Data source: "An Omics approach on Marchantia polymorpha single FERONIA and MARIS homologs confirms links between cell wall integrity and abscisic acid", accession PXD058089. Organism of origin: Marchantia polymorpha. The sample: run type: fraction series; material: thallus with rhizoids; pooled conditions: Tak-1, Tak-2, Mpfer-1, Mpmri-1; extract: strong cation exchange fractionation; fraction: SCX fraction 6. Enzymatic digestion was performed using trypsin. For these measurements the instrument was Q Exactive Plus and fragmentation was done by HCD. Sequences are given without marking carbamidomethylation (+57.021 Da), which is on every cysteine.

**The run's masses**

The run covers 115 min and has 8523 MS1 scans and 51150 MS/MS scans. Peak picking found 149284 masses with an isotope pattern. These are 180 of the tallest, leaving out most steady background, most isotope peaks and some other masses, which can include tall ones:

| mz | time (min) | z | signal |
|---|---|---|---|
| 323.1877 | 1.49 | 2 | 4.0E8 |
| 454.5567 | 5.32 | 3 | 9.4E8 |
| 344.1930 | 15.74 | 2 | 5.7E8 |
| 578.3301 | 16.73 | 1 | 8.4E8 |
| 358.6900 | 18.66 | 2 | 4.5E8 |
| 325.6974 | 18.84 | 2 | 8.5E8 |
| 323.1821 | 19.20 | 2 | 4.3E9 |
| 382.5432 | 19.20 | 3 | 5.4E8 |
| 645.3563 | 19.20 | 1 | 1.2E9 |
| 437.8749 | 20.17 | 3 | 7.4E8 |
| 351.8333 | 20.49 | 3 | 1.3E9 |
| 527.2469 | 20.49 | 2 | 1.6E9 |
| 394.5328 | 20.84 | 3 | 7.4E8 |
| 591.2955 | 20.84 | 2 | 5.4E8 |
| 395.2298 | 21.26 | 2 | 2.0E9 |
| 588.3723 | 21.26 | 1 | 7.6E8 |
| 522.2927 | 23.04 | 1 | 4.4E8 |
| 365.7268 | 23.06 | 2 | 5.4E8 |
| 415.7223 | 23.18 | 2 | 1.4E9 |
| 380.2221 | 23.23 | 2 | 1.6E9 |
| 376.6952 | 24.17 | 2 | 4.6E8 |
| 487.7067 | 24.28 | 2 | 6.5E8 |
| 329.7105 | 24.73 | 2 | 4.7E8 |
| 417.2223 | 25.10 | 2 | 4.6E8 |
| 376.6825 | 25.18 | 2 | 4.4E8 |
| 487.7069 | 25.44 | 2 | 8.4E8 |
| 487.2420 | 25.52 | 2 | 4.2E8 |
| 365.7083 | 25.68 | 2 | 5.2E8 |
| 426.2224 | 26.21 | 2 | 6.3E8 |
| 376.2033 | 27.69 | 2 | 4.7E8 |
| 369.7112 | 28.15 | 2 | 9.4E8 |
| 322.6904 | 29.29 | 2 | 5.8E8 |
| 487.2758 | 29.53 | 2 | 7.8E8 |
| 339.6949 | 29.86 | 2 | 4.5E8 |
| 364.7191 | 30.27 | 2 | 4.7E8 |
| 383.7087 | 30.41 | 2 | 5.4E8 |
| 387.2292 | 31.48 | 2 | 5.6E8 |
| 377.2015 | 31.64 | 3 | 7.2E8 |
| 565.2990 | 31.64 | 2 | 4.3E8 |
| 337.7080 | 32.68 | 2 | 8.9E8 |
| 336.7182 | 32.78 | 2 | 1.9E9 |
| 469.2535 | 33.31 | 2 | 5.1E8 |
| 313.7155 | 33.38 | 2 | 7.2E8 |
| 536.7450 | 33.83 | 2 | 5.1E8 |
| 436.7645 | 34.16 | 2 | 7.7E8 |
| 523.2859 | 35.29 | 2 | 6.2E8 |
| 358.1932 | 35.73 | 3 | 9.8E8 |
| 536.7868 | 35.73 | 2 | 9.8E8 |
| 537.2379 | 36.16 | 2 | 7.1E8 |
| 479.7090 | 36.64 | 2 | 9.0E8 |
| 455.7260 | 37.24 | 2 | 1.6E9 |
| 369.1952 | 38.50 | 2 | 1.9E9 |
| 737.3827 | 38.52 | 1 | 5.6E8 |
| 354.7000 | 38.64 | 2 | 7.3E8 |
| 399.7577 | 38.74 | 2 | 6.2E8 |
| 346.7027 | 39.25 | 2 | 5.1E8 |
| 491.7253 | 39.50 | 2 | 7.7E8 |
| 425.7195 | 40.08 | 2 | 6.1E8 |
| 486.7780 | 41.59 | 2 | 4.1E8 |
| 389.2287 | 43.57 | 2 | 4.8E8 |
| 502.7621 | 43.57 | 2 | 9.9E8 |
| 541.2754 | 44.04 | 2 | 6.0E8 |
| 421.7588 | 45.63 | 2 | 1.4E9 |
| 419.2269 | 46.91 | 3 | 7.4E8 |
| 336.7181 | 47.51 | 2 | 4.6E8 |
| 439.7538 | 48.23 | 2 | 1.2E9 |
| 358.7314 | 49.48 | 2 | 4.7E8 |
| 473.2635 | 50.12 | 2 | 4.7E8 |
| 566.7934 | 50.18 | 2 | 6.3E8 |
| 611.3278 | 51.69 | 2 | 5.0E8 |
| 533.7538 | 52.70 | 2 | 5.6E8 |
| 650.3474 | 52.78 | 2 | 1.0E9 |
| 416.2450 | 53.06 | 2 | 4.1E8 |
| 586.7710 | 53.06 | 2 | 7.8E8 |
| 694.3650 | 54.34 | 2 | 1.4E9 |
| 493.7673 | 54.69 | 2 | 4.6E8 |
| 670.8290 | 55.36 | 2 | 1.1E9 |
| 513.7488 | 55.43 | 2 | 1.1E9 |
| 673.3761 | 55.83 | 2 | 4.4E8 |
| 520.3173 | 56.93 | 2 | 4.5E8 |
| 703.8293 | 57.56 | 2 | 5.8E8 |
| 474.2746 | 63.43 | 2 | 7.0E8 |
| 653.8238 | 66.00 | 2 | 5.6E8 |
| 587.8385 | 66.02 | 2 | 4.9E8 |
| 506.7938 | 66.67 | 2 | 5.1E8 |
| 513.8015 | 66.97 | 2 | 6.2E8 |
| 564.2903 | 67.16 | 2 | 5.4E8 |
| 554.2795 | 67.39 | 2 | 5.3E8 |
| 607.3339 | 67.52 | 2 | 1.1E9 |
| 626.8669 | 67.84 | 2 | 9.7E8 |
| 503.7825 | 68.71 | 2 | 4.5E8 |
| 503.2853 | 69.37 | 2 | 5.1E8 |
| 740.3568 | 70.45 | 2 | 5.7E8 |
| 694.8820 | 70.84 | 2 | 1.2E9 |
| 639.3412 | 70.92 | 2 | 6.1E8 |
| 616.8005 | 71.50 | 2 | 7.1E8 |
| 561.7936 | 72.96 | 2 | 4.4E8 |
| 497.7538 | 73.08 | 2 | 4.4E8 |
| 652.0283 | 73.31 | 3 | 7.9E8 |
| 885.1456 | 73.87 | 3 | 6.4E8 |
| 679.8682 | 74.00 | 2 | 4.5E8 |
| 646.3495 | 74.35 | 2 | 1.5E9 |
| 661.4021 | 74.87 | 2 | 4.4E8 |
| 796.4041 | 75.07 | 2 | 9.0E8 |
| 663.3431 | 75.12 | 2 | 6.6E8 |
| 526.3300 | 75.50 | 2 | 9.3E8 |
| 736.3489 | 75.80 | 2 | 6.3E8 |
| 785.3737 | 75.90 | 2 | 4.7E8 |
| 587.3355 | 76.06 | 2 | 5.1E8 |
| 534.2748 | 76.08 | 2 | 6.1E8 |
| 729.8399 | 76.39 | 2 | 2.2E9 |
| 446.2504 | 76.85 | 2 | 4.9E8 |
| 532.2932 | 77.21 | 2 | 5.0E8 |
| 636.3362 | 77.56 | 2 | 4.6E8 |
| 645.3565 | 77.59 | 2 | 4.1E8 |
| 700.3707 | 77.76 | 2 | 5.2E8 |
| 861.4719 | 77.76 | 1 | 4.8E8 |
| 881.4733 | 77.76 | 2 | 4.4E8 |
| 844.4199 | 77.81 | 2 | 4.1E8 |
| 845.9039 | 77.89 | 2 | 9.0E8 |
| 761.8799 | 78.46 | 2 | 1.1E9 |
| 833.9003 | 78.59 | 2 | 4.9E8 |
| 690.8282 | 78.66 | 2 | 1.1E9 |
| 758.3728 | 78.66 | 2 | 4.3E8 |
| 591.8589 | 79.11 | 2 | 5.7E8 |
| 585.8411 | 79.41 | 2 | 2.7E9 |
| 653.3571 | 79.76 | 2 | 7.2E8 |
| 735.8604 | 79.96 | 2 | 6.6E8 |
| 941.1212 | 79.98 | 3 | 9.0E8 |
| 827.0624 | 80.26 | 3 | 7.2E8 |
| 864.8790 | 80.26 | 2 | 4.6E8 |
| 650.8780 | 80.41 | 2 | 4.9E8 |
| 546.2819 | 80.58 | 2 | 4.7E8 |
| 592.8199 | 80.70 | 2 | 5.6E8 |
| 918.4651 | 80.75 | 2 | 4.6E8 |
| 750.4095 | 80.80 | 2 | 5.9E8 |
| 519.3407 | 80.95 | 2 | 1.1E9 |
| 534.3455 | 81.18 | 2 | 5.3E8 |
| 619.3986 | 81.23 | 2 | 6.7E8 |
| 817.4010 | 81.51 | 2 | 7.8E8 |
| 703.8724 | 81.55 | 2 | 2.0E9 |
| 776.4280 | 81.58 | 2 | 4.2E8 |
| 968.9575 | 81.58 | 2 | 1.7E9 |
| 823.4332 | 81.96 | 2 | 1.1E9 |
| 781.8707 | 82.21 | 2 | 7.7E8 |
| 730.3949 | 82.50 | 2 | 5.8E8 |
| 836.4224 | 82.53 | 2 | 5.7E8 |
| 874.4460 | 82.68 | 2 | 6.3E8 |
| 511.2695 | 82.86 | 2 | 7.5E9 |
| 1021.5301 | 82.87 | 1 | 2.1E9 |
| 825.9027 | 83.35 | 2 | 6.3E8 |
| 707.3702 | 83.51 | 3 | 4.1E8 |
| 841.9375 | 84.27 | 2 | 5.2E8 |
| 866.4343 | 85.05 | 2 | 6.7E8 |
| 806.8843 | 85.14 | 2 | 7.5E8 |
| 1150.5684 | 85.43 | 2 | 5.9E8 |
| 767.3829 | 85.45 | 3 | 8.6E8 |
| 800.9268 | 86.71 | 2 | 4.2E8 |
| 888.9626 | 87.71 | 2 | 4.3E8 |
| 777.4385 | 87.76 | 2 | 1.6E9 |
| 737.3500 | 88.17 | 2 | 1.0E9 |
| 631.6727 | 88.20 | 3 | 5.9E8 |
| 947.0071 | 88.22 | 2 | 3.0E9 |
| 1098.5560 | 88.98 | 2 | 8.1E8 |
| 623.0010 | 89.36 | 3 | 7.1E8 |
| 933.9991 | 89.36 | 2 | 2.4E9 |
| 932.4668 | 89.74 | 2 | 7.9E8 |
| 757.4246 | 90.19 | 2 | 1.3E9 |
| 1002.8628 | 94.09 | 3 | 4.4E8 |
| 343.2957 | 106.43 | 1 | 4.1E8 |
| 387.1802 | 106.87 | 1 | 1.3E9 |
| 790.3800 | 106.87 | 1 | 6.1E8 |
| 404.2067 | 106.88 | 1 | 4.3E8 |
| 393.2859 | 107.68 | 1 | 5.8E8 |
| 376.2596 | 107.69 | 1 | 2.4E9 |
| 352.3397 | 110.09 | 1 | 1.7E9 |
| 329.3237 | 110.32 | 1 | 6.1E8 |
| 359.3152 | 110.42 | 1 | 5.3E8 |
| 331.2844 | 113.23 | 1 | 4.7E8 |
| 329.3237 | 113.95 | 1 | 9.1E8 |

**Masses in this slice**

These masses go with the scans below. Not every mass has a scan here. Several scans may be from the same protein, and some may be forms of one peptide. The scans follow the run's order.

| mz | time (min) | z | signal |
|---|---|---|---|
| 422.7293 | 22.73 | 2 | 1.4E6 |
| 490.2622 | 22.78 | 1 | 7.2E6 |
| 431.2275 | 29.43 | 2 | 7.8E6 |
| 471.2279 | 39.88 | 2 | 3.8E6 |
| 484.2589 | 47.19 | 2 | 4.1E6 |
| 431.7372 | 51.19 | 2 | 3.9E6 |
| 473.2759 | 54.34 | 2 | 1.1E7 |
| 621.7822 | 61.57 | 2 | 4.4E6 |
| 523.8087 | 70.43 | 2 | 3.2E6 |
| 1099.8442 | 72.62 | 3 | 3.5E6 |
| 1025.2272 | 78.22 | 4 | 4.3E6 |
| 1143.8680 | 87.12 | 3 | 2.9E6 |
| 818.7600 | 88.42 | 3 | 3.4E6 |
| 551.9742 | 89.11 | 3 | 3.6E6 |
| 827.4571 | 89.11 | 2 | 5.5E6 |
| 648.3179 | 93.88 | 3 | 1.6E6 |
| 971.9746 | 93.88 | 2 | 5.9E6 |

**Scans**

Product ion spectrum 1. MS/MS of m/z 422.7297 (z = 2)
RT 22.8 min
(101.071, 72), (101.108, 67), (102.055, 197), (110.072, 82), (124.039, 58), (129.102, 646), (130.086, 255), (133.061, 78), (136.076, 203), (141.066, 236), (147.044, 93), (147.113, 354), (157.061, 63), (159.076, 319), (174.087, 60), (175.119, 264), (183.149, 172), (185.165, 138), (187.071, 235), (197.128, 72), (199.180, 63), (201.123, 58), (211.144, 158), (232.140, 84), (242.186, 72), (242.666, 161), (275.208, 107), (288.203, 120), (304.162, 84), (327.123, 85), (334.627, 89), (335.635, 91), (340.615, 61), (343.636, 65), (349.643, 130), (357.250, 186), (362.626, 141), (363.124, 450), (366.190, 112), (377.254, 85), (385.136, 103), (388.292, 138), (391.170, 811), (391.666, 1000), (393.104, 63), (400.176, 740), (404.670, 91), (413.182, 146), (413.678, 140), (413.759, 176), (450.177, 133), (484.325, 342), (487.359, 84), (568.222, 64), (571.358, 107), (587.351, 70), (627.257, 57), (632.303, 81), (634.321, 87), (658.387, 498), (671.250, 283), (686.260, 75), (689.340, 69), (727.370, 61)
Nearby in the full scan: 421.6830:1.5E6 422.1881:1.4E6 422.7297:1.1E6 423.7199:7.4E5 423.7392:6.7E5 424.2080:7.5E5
Assignments: y1 +R at 175.119; y2 +L at 288.203; y4 +PV at 484.325; y4^2 at 242.666; y5 +S at 571.358; y6 +S at 658.387; b2 +GE at 187.071; a2 at 159.076; imm E at 102.055
First choice: GESSPVLR
Confidence in the match: medium

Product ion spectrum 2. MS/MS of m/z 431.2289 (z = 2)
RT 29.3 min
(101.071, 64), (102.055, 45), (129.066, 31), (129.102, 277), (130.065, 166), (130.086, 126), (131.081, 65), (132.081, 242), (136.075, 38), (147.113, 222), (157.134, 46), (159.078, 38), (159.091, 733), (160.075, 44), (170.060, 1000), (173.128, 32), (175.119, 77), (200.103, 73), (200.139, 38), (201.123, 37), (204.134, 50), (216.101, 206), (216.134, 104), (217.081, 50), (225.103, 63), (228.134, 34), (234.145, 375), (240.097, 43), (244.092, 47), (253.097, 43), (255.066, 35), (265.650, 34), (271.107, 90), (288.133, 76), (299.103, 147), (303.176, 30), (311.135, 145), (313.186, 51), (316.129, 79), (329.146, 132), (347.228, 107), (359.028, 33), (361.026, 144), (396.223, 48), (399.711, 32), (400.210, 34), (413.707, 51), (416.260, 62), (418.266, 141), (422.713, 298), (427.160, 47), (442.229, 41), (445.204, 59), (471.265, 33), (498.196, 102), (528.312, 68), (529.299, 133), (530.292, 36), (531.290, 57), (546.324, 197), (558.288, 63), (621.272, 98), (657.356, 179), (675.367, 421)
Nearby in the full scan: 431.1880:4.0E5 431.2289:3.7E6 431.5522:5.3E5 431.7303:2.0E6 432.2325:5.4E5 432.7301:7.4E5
Assignments: y1 +K at 147.113; y2 +S at 234.145; y3 +I at 347.228; y4 +A at 418.266; y5 +Q at 546.324; y6 +E at 675.367; b2 +WE at 316.129; y1-H2O at 129.102; y1-NH3 at 130.086; y2-H2O at 216.134; y4-NH3^2 at 201.123; y5-H2O at 528.312; y5-NH3 at 529.299; y6-H2O at 657.356; b3-NH3 at 427.160; b4-NH3 at 498.196; a2 at 288.133; p-NH3^2 at 422.713; QA internal at 200.103; EQA-H2O internal at 311.135; QAI internal at 313.186; EQA internal at 329.146; EQAI internal at 442.229; imm Q at 101.071; imm E at 102.055; imm W at 159.091
First choice: WEQAISK
Confidence in the match: high

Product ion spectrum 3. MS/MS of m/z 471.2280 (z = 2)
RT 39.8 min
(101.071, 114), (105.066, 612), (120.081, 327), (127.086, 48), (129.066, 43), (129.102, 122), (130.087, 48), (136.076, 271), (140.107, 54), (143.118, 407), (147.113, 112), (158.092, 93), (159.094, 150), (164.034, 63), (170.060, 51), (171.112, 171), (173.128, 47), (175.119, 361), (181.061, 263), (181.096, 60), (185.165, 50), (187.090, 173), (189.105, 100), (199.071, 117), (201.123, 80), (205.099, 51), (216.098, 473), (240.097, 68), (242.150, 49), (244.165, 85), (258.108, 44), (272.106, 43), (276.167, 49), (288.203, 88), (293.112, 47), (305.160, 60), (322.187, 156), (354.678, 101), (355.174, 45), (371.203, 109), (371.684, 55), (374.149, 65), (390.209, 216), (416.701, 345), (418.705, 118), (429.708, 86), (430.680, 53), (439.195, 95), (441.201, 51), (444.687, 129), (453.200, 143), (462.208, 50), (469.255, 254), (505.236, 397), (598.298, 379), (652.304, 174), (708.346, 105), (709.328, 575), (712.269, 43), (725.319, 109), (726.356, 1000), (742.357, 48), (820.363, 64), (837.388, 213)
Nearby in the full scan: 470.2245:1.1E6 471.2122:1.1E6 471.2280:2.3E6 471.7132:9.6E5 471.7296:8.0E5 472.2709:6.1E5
Assignments: y1 +R at 175.119; y2 +F at 322.187; y3 +F at 469.255; y4 +E at 598.298; y5 +Q at 726.356; b2 +SQ at 216.098; y1-NH3 at 158.092; y2-NH3 at 305.160; y5-H2O at 708.346; y5-NH3 at 709.328; y5-H2O^2 at 354.678; y6-NH3 at 837.388; y6-H2O^2 at 418.705; b2-NH3 at 199.071; QE-H2O internal at 240.097; QE internal at 258.108; imm Q at 101.071; imm F at 120.081
First choice: SQQEFFR
Confidence in the match: high

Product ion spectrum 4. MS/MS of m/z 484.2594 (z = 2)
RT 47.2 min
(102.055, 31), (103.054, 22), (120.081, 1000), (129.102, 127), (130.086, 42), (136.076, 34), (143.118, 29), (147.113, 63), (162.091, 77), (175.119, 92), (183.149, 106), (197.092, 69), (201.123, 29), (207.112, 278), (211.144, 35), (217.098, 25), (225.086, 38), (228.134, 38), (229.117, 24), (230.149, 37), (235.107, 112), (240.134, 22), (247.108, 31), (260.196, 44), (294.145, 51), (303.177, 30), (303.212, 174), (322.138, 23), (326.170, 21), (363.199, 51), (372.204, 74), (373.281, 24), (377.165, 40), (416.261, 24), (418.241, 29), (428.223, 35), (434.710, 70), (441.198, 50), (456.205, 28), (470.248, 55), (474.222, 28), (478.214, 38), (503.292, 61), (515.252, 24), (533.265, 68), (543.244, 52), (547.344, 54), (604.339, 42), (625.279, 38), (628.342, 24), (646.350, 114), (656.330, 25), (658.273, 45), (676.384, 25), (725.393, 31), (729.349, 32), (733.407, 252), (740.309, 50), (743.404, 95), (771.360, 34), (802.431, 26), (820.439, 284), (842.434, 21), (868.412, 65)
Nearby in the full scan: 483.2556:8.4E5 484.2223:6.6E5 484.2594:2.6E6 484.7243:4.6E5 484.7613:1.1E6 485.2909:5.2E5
Assignments: y1 +K at 147.113; y2 +I at 260.196; y3 +L at 373.281; y5 +SS at 547.344; y6 +E at 676.384; y7 +G at 733.407; y8 +S at 820.439; b2 +FS at 235.107; y1-H2O at 129.102; y1-NH3 at 130.086; y8-H2O at 802.431; b2-H2O at 217.098; a2 at 207.112; SL internal at 201.123; imm E at 102.055; imm F at 120.081
First choice: FSGESSLIK
Confidence in the match: high

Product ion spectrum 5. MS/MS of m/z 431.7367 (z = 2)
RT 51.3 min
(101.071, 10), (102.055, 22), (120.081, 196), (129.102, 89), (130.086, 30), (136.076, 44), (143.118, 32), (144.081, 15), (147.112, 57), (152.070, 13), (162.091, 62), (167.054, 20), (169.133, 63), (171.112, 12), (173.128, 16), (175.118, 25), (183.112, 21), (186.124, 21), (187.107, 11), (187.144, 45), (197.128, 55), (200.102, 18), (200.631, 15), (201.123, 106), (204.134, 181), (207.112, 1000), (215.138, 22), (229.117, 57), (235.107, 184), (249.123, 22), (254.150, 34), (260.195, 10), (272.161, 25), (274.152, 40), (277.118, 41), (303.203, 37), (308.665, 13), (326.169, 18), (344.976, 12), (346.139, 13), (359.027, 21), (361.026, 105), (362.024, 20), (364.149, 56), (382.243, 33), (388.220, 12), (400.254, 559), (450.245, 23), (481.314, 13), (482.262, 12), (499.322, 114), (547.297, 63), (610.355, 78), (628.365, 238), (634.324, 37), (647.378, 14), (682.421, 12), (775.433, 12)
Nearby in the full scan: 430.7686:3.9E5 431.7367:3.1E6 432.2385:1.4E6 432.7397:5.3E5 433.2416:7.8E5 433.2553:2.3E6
Assignments: y1 +K at 147.112; y2 +G at 204.134; y3 +V at 303.203; y4 +P at 400.254; y4^2 at 200.631; y5 +V at 499.322; y6 +E at 628.365; y7 +F at 775.433; y7^2 at 388.220; b2 +SF at 235.107; b3 +E at 364.149; y1-H2O at 129.102; y1-NH3 at 130.086; y2-H2O at 186.124; y2-NH3 at 187.107; y4-H2O at 382.243; y6-H2O at 610.355; b3-H2O at 346.139; a2 at 207.112; VP-CO internal at 169.133; VP internal at 197.128; EV-CO internal at 201.123; EV internal at 229.117; FE-CO internal at 249.123; PVG internal at 254.150; FE internal at 277.118; EVP internal at 326.169; imm E at 102.055; imm F at 120.081
First choice: SFEVPVGK
Confidence in the match: high

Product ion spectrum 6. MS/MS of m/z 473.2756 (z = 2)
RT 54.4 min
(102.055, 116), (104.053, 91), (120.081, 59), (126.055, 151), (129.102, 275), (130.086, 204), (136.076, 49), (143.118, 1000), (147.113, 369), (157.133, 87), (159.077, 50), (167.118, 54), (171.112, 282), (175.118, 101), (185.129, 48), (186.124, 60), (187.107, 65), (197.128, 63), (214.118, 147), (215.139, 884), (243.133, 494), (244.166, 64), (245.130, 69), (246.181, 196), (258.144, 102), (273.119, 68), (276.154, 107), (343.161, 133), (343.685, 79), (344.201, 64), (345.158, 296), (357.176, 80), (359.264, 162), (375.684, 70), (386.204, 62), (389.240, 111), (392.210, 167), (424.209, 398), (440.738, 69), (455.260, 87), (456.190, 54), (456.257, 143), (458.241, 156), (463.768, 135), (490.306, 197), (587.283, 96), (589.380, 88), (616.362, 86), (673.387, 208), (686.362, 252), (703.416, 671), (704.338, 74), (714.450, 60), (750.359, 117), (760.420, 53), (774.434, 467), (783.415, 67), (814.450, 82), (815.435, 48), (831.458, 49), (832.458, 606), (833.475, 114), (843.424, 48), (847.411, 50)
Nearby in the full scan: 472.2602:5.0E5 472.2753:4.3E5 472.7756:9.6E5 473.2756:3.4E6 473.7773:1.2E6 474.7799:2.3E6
Assignments: y1 +K at 147.113; y2 +V at 246.181; y3 +I at 359.264; y4 +M at 490.306; y6 +NV at 703.416; y7 +E at 832.458; b2 +IE at 243.133; b3 +N at 357.176; b5 +VM at 587.283; y1-H2O at 129.102; y1-NH3 at 130.086; y7-H2O at 814.450; y7-NH3 at 815.435; a2 at 215.139; ENV internal at 343.161; VMI internal at 344.201; NVM internal at 345.158; NVMI internal at 458.241; imm E at 102.055; imm M at 104.053
First choice: IENVMIVK
Confidence in the match: high

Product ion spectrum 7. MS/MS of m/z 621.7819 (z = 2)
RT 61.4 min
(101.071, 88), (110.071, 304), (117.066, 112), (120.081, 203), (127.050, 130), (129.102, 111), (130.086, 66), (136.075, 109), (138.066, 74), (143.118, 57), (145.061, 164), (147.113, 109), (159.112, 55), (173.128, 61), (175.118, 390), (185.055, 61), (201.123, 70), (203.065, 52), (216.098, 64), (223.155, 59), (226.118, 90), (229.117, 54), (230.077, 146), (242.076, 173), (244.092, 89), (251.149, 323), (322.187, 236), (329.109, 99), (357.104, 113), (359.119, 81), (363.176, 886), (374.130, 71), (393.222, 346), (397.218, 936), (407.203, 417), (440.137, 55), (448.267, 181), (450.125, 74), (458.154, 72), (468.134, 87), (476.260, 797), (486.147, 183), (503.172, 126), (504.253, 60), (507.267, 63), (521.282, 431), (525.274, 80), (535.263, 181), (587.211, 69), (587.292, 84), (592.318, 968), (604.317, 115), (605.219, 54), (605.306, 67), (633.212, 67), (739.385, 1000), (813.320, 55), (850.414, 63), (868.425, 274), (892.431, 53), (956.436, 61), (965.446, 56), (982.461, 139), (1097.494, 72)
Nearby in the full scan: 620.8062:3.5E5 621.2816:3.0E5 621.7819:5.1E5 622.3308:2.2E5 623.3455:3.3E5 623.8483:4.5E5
Assignments: y1 +R at 175.118; y2 +F at 322.187; y3 +A at 393.222; y4 +Q at 521.282; y5 +A at 592.318; y6 +F at 739.385; y7 +E at 868.425; y8 +N at 982.461; y9 +D at 1097.494; b2 +GS at 145.061; b4 +DN at 374.130; b5 +E at 503.172; y4-NH3 at 504.253; y7-H2O at 850.414; y8-NH3 at 965.446; b2-H2O at 127.050; b3-H2O at 242.076; b4-NH3 at 357.104; b5-NH3 at 486.147; b6-NH3 at 633.212; a2 at 117.066; SD-H2O internal at 185.055; SD internal at 203.065; NE-CO internal at 216.098; DN internal at 230.077; NE internal at 244.092; DNE internal at 359.119; imm Q at 101.071; imm F at 120.081
First choice: GSDNEFAQAFR selected as M+1
Confidence in the match: high

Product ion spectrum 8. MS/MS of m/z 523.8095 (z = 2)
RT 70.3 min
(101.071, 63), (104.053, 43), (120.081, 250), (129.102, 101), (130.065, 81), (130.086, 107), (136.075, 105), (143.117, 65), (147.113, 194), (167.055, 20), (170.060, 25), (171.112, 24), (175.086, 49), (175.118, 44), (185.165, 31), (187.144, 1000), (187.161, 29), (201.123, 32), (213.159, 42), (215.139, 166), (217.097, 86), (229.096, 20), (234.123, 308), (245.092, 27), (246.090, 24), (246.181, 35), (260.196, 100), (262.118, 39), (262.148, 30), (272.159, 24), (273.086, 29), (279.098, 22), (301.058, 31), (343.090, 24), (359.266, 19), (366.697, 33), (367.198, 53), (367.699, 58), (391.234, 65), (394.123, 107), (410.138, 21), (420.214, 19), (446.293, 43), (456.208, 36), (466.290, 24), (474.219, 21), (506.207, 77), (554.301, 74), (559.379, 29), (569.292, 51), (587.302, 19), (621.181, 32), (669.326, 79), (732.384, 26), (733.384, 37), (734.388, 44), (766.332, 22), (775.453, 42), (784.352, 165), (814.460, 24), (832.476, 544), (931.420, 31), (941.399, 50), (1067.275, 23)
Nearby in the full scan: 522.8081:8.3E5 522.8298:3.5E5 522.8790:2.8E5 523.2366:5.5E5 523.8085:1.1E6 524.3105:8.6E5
Assignments: y1 +K at 147.113; y2 +V at 246.181; y3 +L at 359.266; y4 +S at 446.293; y5 +L at 559.379; y7 +SE at 775.453; y8 +G at 832.476; b2 +TL at 215.139; b3 +G at 272.159; y1-H2O at 129.102; y1-NH3 at 130.086; y8-H2O at 814.460; a2 at 187.144; LG-CO internal at 143.117; LG internal at 171.112; LV-CO internal at 185.165; LS internal at 201.123; LV internal at 213.159
First choice: TLGSELSLVK
Confidence in the match: high
Probably co-isolated: NFDDYMLK (2+), giving y2 at 260.196; b2 at 262.118; y3 at 391.234; y4 at 554.301; y5 at 669.326; y6 at 784.352; y7 at 931.420

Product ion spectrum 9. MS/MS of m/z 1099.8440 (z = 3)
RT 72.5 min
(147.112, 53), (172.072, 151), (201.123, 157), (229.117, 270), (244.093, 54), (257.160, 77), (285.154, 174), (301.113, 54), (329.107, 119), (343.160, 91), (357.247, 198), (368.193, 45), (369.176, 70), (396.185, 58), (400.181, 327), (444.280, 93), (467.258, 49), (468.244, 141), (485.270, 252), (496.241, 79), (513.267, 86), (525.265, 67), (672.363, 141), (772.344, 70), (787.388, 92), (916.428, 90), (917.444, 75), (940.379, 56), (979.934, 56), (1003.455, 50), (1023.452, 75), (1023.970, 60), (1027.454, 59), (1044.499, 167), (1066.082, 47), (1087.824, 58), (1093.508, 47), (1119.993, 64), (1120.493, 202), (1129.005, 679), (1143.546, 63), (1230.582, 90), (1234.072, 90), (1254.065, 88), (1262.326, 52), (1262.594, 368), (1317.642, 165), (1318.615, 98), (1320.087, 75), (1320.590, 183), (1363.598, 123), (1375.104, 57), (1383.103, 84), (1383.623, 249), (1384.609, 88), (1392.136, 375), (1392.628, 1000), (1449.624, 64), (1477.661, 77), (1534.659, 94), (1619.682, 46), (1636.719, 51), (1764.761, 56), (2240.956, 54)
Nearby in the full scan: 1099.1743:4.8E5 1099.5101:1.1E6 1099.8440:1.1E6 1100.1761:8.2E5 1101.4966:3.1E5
Assignments: y1 +K at 147.112; y3 +PI at 357.247; y4 +S at 444.280; y6 +NN at 672.363; y7 +D at 787.388; y8 +E at 916.428; y9 +Q at 1044.499; y10 +V at 1143.546; y11 +S at 1230.582; y12 +S at 1317.642; y18^2 at 979.934; y19^2 +S at 1023.452; y21^2 +PN at 1129.005; y23^2 +PL at 1234.072; y24^2 +G at 1262.594; y25^2 +D at 1320.087; y26^2 +S at 1363.598; y27^2 +G at 1392.136; b2 +VE at 229.117; b3 +N at 343.160; b4 +G at 400.181; b5 +I at 513.267; b8 +GSD at 772.344; y9-NH3 at 1027.454; y21-H2O^2 at 1119.993; y21-NH3^2 at 1120.493; y24-NH3^2 at 1254.065; y27-H2O^2 at 1383.103; y27-NH3^2 at 1383.623; b5-NH3 at 496.241; b14-NH3 at 1320.590; a2 at 201.123; a5 at 485.270; p-NH3^3 at 1093.508; NG internal at 172.072; EN internal at 244.093; NGI internal at 285.154; ENG internal at 301.113; y27^2 M+1 at 1392.628
First choice: VENGIGSDGPLPNSGHENGFSSVQEDNNSPIK selected as M+2
Confidence in the match: high

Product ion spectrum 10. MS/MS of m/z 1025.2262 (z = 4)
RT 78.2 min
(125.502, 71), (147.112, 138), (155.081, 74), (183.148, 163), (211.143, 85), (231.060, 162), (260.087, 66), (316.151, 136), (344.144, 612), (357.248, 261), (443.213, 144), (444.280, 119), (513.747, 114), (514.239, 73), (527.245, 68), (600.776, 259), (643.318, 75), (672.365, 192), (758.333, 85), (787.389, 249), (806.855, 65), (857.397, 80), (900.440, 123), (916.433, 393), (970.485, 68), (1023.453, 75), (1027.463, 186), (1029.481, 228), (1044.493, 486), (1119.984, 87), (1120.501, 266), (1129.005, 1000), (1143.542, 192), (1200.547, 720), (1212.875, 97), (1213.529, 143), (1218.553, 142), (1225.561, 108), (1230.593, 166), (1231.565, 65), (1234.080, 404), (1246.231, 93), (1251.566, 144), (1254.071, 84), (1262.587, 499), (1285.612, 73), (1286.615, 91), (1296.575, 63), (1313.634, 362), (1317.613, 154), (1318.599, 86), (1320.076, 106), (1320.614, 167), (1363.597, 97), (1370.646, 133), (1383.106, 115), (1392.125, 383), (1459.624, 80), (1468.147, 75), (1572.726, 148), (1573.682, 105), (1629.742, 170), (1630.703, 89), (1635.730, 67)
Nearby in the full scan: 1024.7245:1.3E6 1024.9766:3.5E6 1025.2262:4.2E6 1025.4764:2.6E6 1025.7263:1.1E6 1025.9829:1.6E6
Assignments: y1 +K at 147.112; y3 +PI at 357.248; y4 +S at 444.280; y6 +NN at 672.365; y7 +D at 787.389; y8 +E at 916.433; y9 +Q at 1044.493; y11 +SV at 1230.593; y12 +S at 1317.613; y19^2 at 1023.453; y21^2 +PN at 1129.005; y23^2 +PL at 1234.080; y24^2 +G at 1262.587; y26^2 +SD at 1363.597; y27^2 +G at 1392.125; y35^3 at 1218.553; y36^3 +V at 1251.566; b2 +DD at 231.060; b3 +I at 344.144; b4 +V at 443.213; b8 at 900.440; b9 +E at 1029.481; b11 +NG at 1200.547; b11^2 at 600.776; b12 +I at 1313.634; b13 +G at 1370.646; b15 +SD at 1572.726; b16 +G at 1629.742; y9-NH3 at 1027.463; y9-H2O^2 at 513.747; y9-NH3^2 at 514.239; y21-H2O^2 at 1119.984; y21-NH3^2 at 1120.501; y23-NH3^2 at 1225.561; y24-NH3^2 at 1254.071; y27-H2O^2 at 1383.106; b16-NH3^2 at 806.855; b29-H2O^2 at 1468.147; a3 at 316.151; GP internal at 155.081; PL-CO internal at 183.148; PL internal at 211.143; GSD internal at 260.087
First choice: DDIVSDRVENGIGSDGPLPNSGHENGFSSVQEDNNSPIK selected as M+2
Confidence in the match: high

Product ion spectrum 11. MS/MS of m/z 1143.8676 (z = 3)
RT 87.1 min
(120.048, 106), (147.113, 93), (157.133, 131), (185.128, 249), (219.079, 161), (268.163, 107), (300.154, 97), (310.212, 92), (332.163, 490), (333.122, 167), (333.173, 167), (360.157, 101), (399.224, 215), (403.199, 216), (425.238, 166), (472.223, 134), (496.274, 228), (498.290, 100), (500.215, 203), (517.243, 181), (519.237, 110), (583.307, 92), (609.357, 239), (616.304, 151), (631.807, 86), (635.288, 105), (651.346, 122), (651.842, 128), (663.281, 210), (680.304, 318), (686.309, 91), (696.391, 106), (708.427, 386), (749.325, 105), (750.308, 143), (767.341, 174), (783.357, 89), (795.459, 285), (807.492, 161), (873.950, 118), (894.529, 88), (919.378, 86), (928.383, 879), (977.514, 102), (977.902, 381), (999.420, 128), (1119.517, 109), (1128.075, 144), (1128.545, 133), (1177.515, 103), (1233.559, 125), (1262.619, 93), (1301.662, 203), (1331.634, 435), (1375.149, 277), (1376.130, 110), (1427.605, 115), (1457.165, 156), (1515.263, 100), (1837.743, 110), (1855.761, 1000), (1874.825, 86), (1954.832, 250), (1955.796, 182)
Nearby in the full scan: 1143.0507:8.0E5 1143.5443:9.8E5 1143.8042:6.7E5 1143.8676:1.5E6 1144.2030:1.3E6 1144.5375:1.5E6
Assignments: y1 +K at 147.113; y3 +AD at 333.173; y5 +AD at 519.237; y7 +YT at 783.357; y9 +SE at 999.420; y9^2 at 500.215; y12 +YHQ at 1427.605; y16 at 1855.761; y16^2 at 928.383; y17 +V at 1954.832; y17^2 at 977.902; y20^2 +ALV at 1119.517; y22^2 +ID at 1233.559; y24^2 +PV at 1331.634; y25^2 +S at 1375.149; b2 +AL at 185.128; b3 +M(ox) at 332.163; b4 +A at 403.199; b5 +N at 517.243; b6 +Y at 680.304; b7 +S at 767.341; b12 at 1262.619; y16-H2O at 1837.743; y16-H2O^2 at 919.378; b3-CH4SO at 268.163; b6-CH4SO at 616.304; b6-NH3 at 663.281; b7-H2O at 749.325; b7-NH3 at 750.308; a2 at 157.133; M(ox)A internal at 219.079; IDA internal at 300.154; PVI internal at 310.212; M(ox)AN internal at 333.122; VIDA internal at 399.224; PVID internal at 425.238; PVIDA internal at 496.274; PVIDAL internal at 609.357
First choice: ALM(ox)ANYSPVIDALVVPSEDYHQSEYTADADK selected as M+1
Confidence in the match: high

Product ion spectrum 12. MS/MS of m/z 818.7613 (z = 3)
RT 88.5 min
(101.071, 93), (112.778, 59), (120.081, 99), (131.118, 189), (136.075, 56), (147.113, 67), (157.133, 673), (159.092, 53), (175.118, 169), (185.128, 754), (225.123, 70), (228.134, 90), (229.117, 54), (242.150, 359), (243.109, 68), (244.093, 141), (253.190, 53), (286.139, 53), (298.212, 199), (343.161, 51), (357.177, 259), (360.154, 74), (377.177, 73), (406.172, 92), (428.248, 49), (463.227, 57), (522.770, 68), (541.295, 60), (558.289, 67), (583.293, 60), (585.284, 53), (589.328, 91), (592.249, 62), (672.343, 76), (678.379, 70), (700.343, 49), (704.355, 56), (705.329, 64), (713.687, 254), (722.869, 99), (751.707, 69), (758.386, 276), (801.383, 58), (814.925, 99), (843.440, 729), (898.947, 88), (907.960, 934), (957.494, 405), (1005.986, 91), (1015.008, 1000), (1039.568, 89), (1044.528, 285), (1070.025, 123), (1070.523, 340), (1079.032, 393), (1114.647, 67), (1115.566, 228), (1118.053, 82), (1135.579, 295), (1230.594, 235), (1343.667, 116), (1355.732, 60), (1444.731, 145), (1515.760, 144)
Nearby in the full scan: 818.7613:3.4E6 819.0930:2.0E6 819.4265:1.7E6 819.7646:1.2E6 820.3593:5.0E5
Assignments: y1 +R at 175.118; y3 +SD at 377.177; y5 +IV at 589.328; y6 +D at 704.355; y9 +PKD at 1044.528; y9^2 at 522.770; y10 +A at 1115.566; y10^2 at 558.289; y11 +D at 1230.594; y12 +L at 1343.667; y12^2 at 672.343; y13 +T at 1444.731; y13^2 at 722.869; y14 +A at 1515.760; y14^2 at 758.386; y15^2 +L at 814.925; y16^2 +G at 843.440; y17^2 +E at 907.960; y18^2 +V at 957.494; y19^2 +D at 1015.008; y20^2 +Q at 1079.032; y21^2 +L at 1135.579; b2 +AI at 185.128; b3 +L at 298.212; b5 +QD at 541.295; y3-NH3 at 360.154; y17-H2O^2 at 898.947; y20-H2O^2 at 1070.025; y20-NH3^2 at 1070.523; a2 at 157.133; VE internal at 229.117; LQ internal at 242.150; QD internal at 244.093; VEG internal at 286.139; QDV internal at 343.161; LQD internal at 357.177; imm Q at 101.071
First choice: AILQDVEGLATLDAPKDDIVSDR
Confidence in the match: high

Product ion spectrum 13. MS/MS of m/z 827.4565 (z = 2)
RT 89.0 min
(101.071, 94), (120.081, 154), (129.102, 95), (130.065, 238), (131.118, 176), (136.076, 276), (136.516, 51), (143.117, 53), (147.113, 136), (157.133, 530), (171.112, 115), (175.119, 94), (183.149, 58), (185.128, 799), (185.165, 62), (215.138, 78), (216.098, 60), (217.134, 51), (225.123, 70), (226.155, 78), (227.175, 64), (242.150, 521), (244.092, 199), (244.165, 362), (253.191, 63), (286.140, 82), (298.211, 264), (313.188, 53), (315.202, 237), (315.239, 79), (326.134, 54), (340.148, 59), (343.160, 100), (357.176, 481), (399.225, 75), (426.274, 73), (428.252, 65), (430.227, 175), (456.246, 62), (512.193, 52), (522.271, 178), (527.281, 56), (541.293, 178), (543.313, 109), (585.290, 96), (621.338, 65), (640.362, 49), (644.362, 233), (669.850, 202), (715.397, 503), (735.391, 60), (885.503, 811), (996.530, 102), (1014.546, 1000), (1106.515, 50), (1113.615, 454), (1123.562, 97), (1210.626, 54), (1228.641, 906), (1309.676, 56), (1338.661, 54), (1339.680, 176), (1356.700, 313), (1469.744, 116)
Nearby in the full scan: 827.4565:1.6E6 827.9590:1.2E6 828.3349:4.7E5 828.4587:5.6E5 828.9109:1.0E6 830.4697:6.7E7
Relative to scan 12, this peptide measures about 800.36 Da lighter. Shared peaks include that scan's b2, b3 and b5. Moved by the same mass: scan 12's y9 to 244.165 (y2 here), y10 to 315.202 (y3 here), y11 to 430.227 (y4 here), y12 to 543.313 (y5 here), y13 to 644.362 (y6 here).
Assignments: y1 +K at 147.113; y2 +P at 244.165; y3 +A at 315.202; y4 +D at 430.227; y5 +L at 543.313; y6 +T at 644.362; y7 +A at 715.397; y9 +GL at 885.503; y10 +E at 1014.546; y11 +V at 1113.615; y12 +D at 1228.641; y13 +Q at 1356.700; y14^2 +L at 735.391; b2 +AI at 185.128; b3 +L at 298.211; b4 +Q at 426.274; b5 +D at 541.293; b6 +V at 640.362; y1-H2O at 129.102; y2-H2O at 226.155; y10-H2O at 996.530; y12-H2O at 1210.626; y13-NH3 at 1339.680; y13-H2O^2 at 669.850; a2 at 157.133; GL-CO internal at 143.117; GL internal at 171.112; TL internal at 215.138; QD-CO internal at 216.098; IL internal at 227.175; LQ internal at 242.150; QD internal at 244.092; VEG internal at 286.140; QDV internal at 343.160; LQD internal at 357.176; VEGL internal at 399.225; LQDV internal at 456.246; imm Q at 101.071
First choice: AILQDVEGLATLDAPK
Confidence in the match: high

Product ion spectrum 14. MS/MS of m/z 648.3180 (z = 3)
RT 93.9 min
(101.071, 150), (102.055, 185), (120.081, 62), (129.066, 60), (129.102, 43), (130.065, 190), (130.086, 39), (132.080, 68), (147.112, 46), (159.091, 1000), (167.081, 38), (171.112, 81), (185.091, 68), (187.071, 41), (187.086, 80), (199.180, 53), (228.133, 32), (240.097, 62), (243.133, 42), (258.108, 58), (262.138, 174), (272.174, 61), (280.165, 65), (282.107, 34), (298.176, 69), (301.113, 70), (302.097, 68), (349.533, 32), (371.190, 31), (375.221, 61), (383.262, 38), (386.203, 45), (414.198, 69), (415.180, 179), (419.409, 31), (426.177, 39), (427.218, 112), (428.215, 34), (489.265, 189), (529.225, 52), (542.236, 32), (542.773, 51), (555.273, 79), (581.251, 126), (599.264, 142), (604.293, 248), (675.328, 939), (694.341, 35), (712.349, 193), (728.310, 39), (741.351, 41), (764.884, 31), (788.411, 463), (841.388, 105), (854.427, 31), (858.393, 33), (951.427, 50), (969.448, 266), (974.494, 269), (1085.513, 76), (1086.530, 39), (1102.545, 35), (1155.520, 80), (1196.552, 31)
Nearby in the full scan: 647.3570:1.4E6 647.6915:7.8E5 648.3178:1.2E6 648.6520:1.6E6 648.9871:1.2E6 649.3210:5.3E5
Assignments: y1 +K at 147.112; y2 +D at 262.138; y3 +L at 375.221; y4 +N at 489.265; y5 +D at 604.293; y6 +A at 675.328; y7 +L at 788.411; y8 +W at 974.494; y9 +Q at 1102.545; y13^2 at 764.884; b2 +IG at 171.112; b4 +ED at 415.180; b6 +PS at 599.264; b7 +L at 712.349; b8 +E at 841.388; b9 +Q at 969.448; b10 +W at 1155.520; y1-H2O at 129.102; y1-NH3 at 130.086; y9-NH3 at 1085.513; y9-H2O^2 at 542.773; b6-H2O at 581.251; b7-H2O at 694.341; b9-H2O at 951.427; PS-H2O internal at 167.081; PS internal at 185.091; GE internal at 187.071; NL internal at 228.133; EQ-H2O internal at 240.097; LE internal at 243.133; EQ internal at 258.108; PSL-H2O internal at 280.165; PSL internal at 298.176; ADN internal at 301.113; GED internal at 302.097; LEQ internal at 371.190; LADN internal at 414.198; PSLE internal at 427.218; PSLEQ internal at 555.273; PSLEQW internal at 741.351; imm Q at 101.071; imm E at 102.055; imm W at 159.091
First choice: IGEDPSLEQWLADNLDK
Confidence in the match: high

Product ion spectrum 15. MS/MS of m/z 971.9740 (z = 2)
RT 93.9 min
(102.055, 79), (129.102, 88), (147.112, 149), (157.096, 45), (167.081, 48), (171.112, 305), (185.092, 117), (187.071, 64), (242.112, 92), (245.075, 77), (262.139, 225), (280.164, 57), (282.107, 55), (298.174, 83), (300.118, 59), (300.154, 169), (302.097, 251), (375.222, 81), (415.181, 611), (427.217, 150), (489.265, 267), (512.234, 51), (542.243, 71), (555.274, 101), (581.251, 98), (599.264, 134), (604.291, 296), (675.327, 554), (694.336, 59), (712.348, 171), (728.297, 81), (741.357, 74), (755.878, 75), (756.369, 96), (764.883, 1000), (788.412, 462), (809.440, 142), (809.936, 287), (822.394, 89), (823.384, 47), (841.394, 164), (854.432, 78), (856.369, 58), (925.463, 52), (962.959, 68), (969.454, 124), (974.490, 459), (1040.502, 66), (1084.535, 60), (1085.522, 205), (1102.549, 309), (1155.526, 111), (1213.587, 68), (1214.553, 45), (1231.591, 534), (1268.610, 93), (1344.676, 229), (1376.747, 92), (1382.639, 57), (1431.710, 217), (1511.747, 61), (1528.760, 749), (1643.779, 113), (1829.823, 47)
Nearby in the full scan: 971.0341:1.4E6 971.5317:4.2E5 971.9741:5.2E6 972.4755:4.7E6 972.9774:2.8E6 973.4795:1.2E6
The same neutral mass as scan 14, in a different charge state and at about the same time. Shared peaks include that scan's y3, y4, y5, y6, y7, y8, y9 and y13^2.
Assignments: y1 +K at 147.112; y2 +D at 262.139; y3 +L at 375.222; y4 +N at 489.265; y5 +D at 604.291; y6 +A at 675.327; y7 +L at 788.412; y8 +W at 974.490; y9 +Q at 1102.549; y10 +E at 1231.591; y11 +L at 1344.676; y12 +S at 1431.710; y13 +P at 1528.760; y13^2 at 764.883; y14 +D at 1643.779; y14^2 at 822.394; b2 +IG at 171.112; b3 +E at 300.154; b4 +D at 415.181; b5 +P at 512.234; b6 +S at 599.264; b7 +L at 712.348; b8 +E at 841.394; b9 +Q at 969.454; b10 +W at 1155.526; b11 +L at 1268.610; y1-H2O at 129.102; y9-H2O at 1084.535; y9-NH3 at 1085.522; y10-H2O at 1213.587; y10-NH3 at 1214.553; y13-H2O^2 at 755.878; y13-NH3^2 at 756.369; b6-H2O at 581.251; b7-H2O at 694.336; b8-H2O at 823.384; p-H2O^2 at 962.959; PS-CO internal at 157.096; PS-H2O internal at 167.081; PS internal at 185.092; GE internal at 187.071; ED internal at 245.075; PSL-H2O internal at 280.164; DPS-H2O internal at 282.107; PSL internal at 298.174; DPS internal at 300.118; GED internal at 302.097; PSLE internal at 427.217; PSLEQ internal at 555.274; PSLEQW internal at 741.357; imm E at 102.055
First choice: IGEDPSLEQWLADNLDK
Confidence in the match: high

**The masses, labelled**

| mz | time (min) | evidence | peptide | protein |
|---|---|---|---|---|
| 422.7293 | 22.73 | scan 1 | GESSPVLR (uncertain) | Proteasome activator subunit 4 (A0A176VSX2), if the peptide is right |
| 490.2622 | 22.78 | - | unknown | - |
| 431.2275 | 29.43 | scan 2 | WEQAISK | Xaa-Pro aminopeptidase P (A0A176VBA4) |
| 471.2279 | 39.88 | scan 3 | SQQEFFR | Xaa-Pro aminopeptidase P (A0A176VBA4) |
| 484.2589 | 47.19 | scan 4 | FSGESSLIK | Proteasome activator subunit 4 (A0A176VSX2) |
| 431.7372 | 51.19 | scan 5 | SFEVPVGK | Proteasome activator subunit 4 (A0A176VSX2) |
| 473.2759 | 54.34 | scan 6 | IENVMIVK | Xaa-Pro aminopeptidase P (A0A176VBA4) |
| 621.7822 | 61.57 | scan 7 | GSDNEFAQAFR selected as M+1 | Proteasome activator subunit 4 (A0A176VSX2) |
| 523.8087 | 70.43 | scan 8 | TLGSELSLVK | Proteasome activator subunit 4 (A0A176VSX2) |
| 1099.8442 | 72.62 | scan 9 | VENGIGSDGPLPNSGHENGFSSVQEDNNSPIK selected as M+2 | Xaa-Pro aminopeptidase P (A0A176VBA4) |
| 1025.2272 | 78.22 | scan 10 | DDIVSDRVENGIGSDGPLPNSGHENGFSSVQEDNNSPIK selected as M+2 | Xaa-Pro aminopeptidase P (A0A176VBA4) |
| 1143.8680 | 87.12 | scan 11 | ALM(ox)ANYSPVIDALVVPSEDYHQSEYTADADK selected as M+1 | Xaa-Pro aminopeptidase P (A0A176VBA4) |
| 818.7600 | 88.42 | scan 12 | AILQDVEGLATLDAPKDDIVSDR | Xaa-Pro aminopeptidase P (A0A176VBA4) |
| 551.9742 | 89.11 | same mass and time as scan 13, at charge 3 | AILQDVEGLATLDAPK | Xaa-Pro aminopeptidase P (A0A176VBA4) |
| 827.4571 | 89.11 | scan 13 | AILQDVEGLATLDAPK | Xaa-Pro aminopeptidase P (A0A176VBA4) |
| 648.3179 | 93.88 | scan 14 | IGEDPSLEQWLADNLDK | Xaa-Pro aminopeptidase P (A0A176VBA4) |
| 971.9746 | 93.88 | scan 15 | IGEDPSLEQWLADNLDK | Xaa-Pro aminopeptidase P (A0A176VBA4) |

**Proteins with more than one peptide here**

- Scans 2, 3, 6, 9, 10, 11, 12, 13, 14 and 15: 9 peptides of Xaa-Pro aminopeptidase P (AXG93_406s1470, A0A176VBA4). These scans cover residues 14-44, 91-107, 126-132, 258-312, 423-429 and 562-569 of its 671 residues.
- Scans 4, 5, 7 and 8: 4 peptides of Proteasome activator subunit 4 (AXG93_1217s1220, A0A176VSX2). These scans cover residues 264-271, 1617-1626, 1816-1826 and 1891-1899 of its 1943 residues. Scan 1 may belong here too.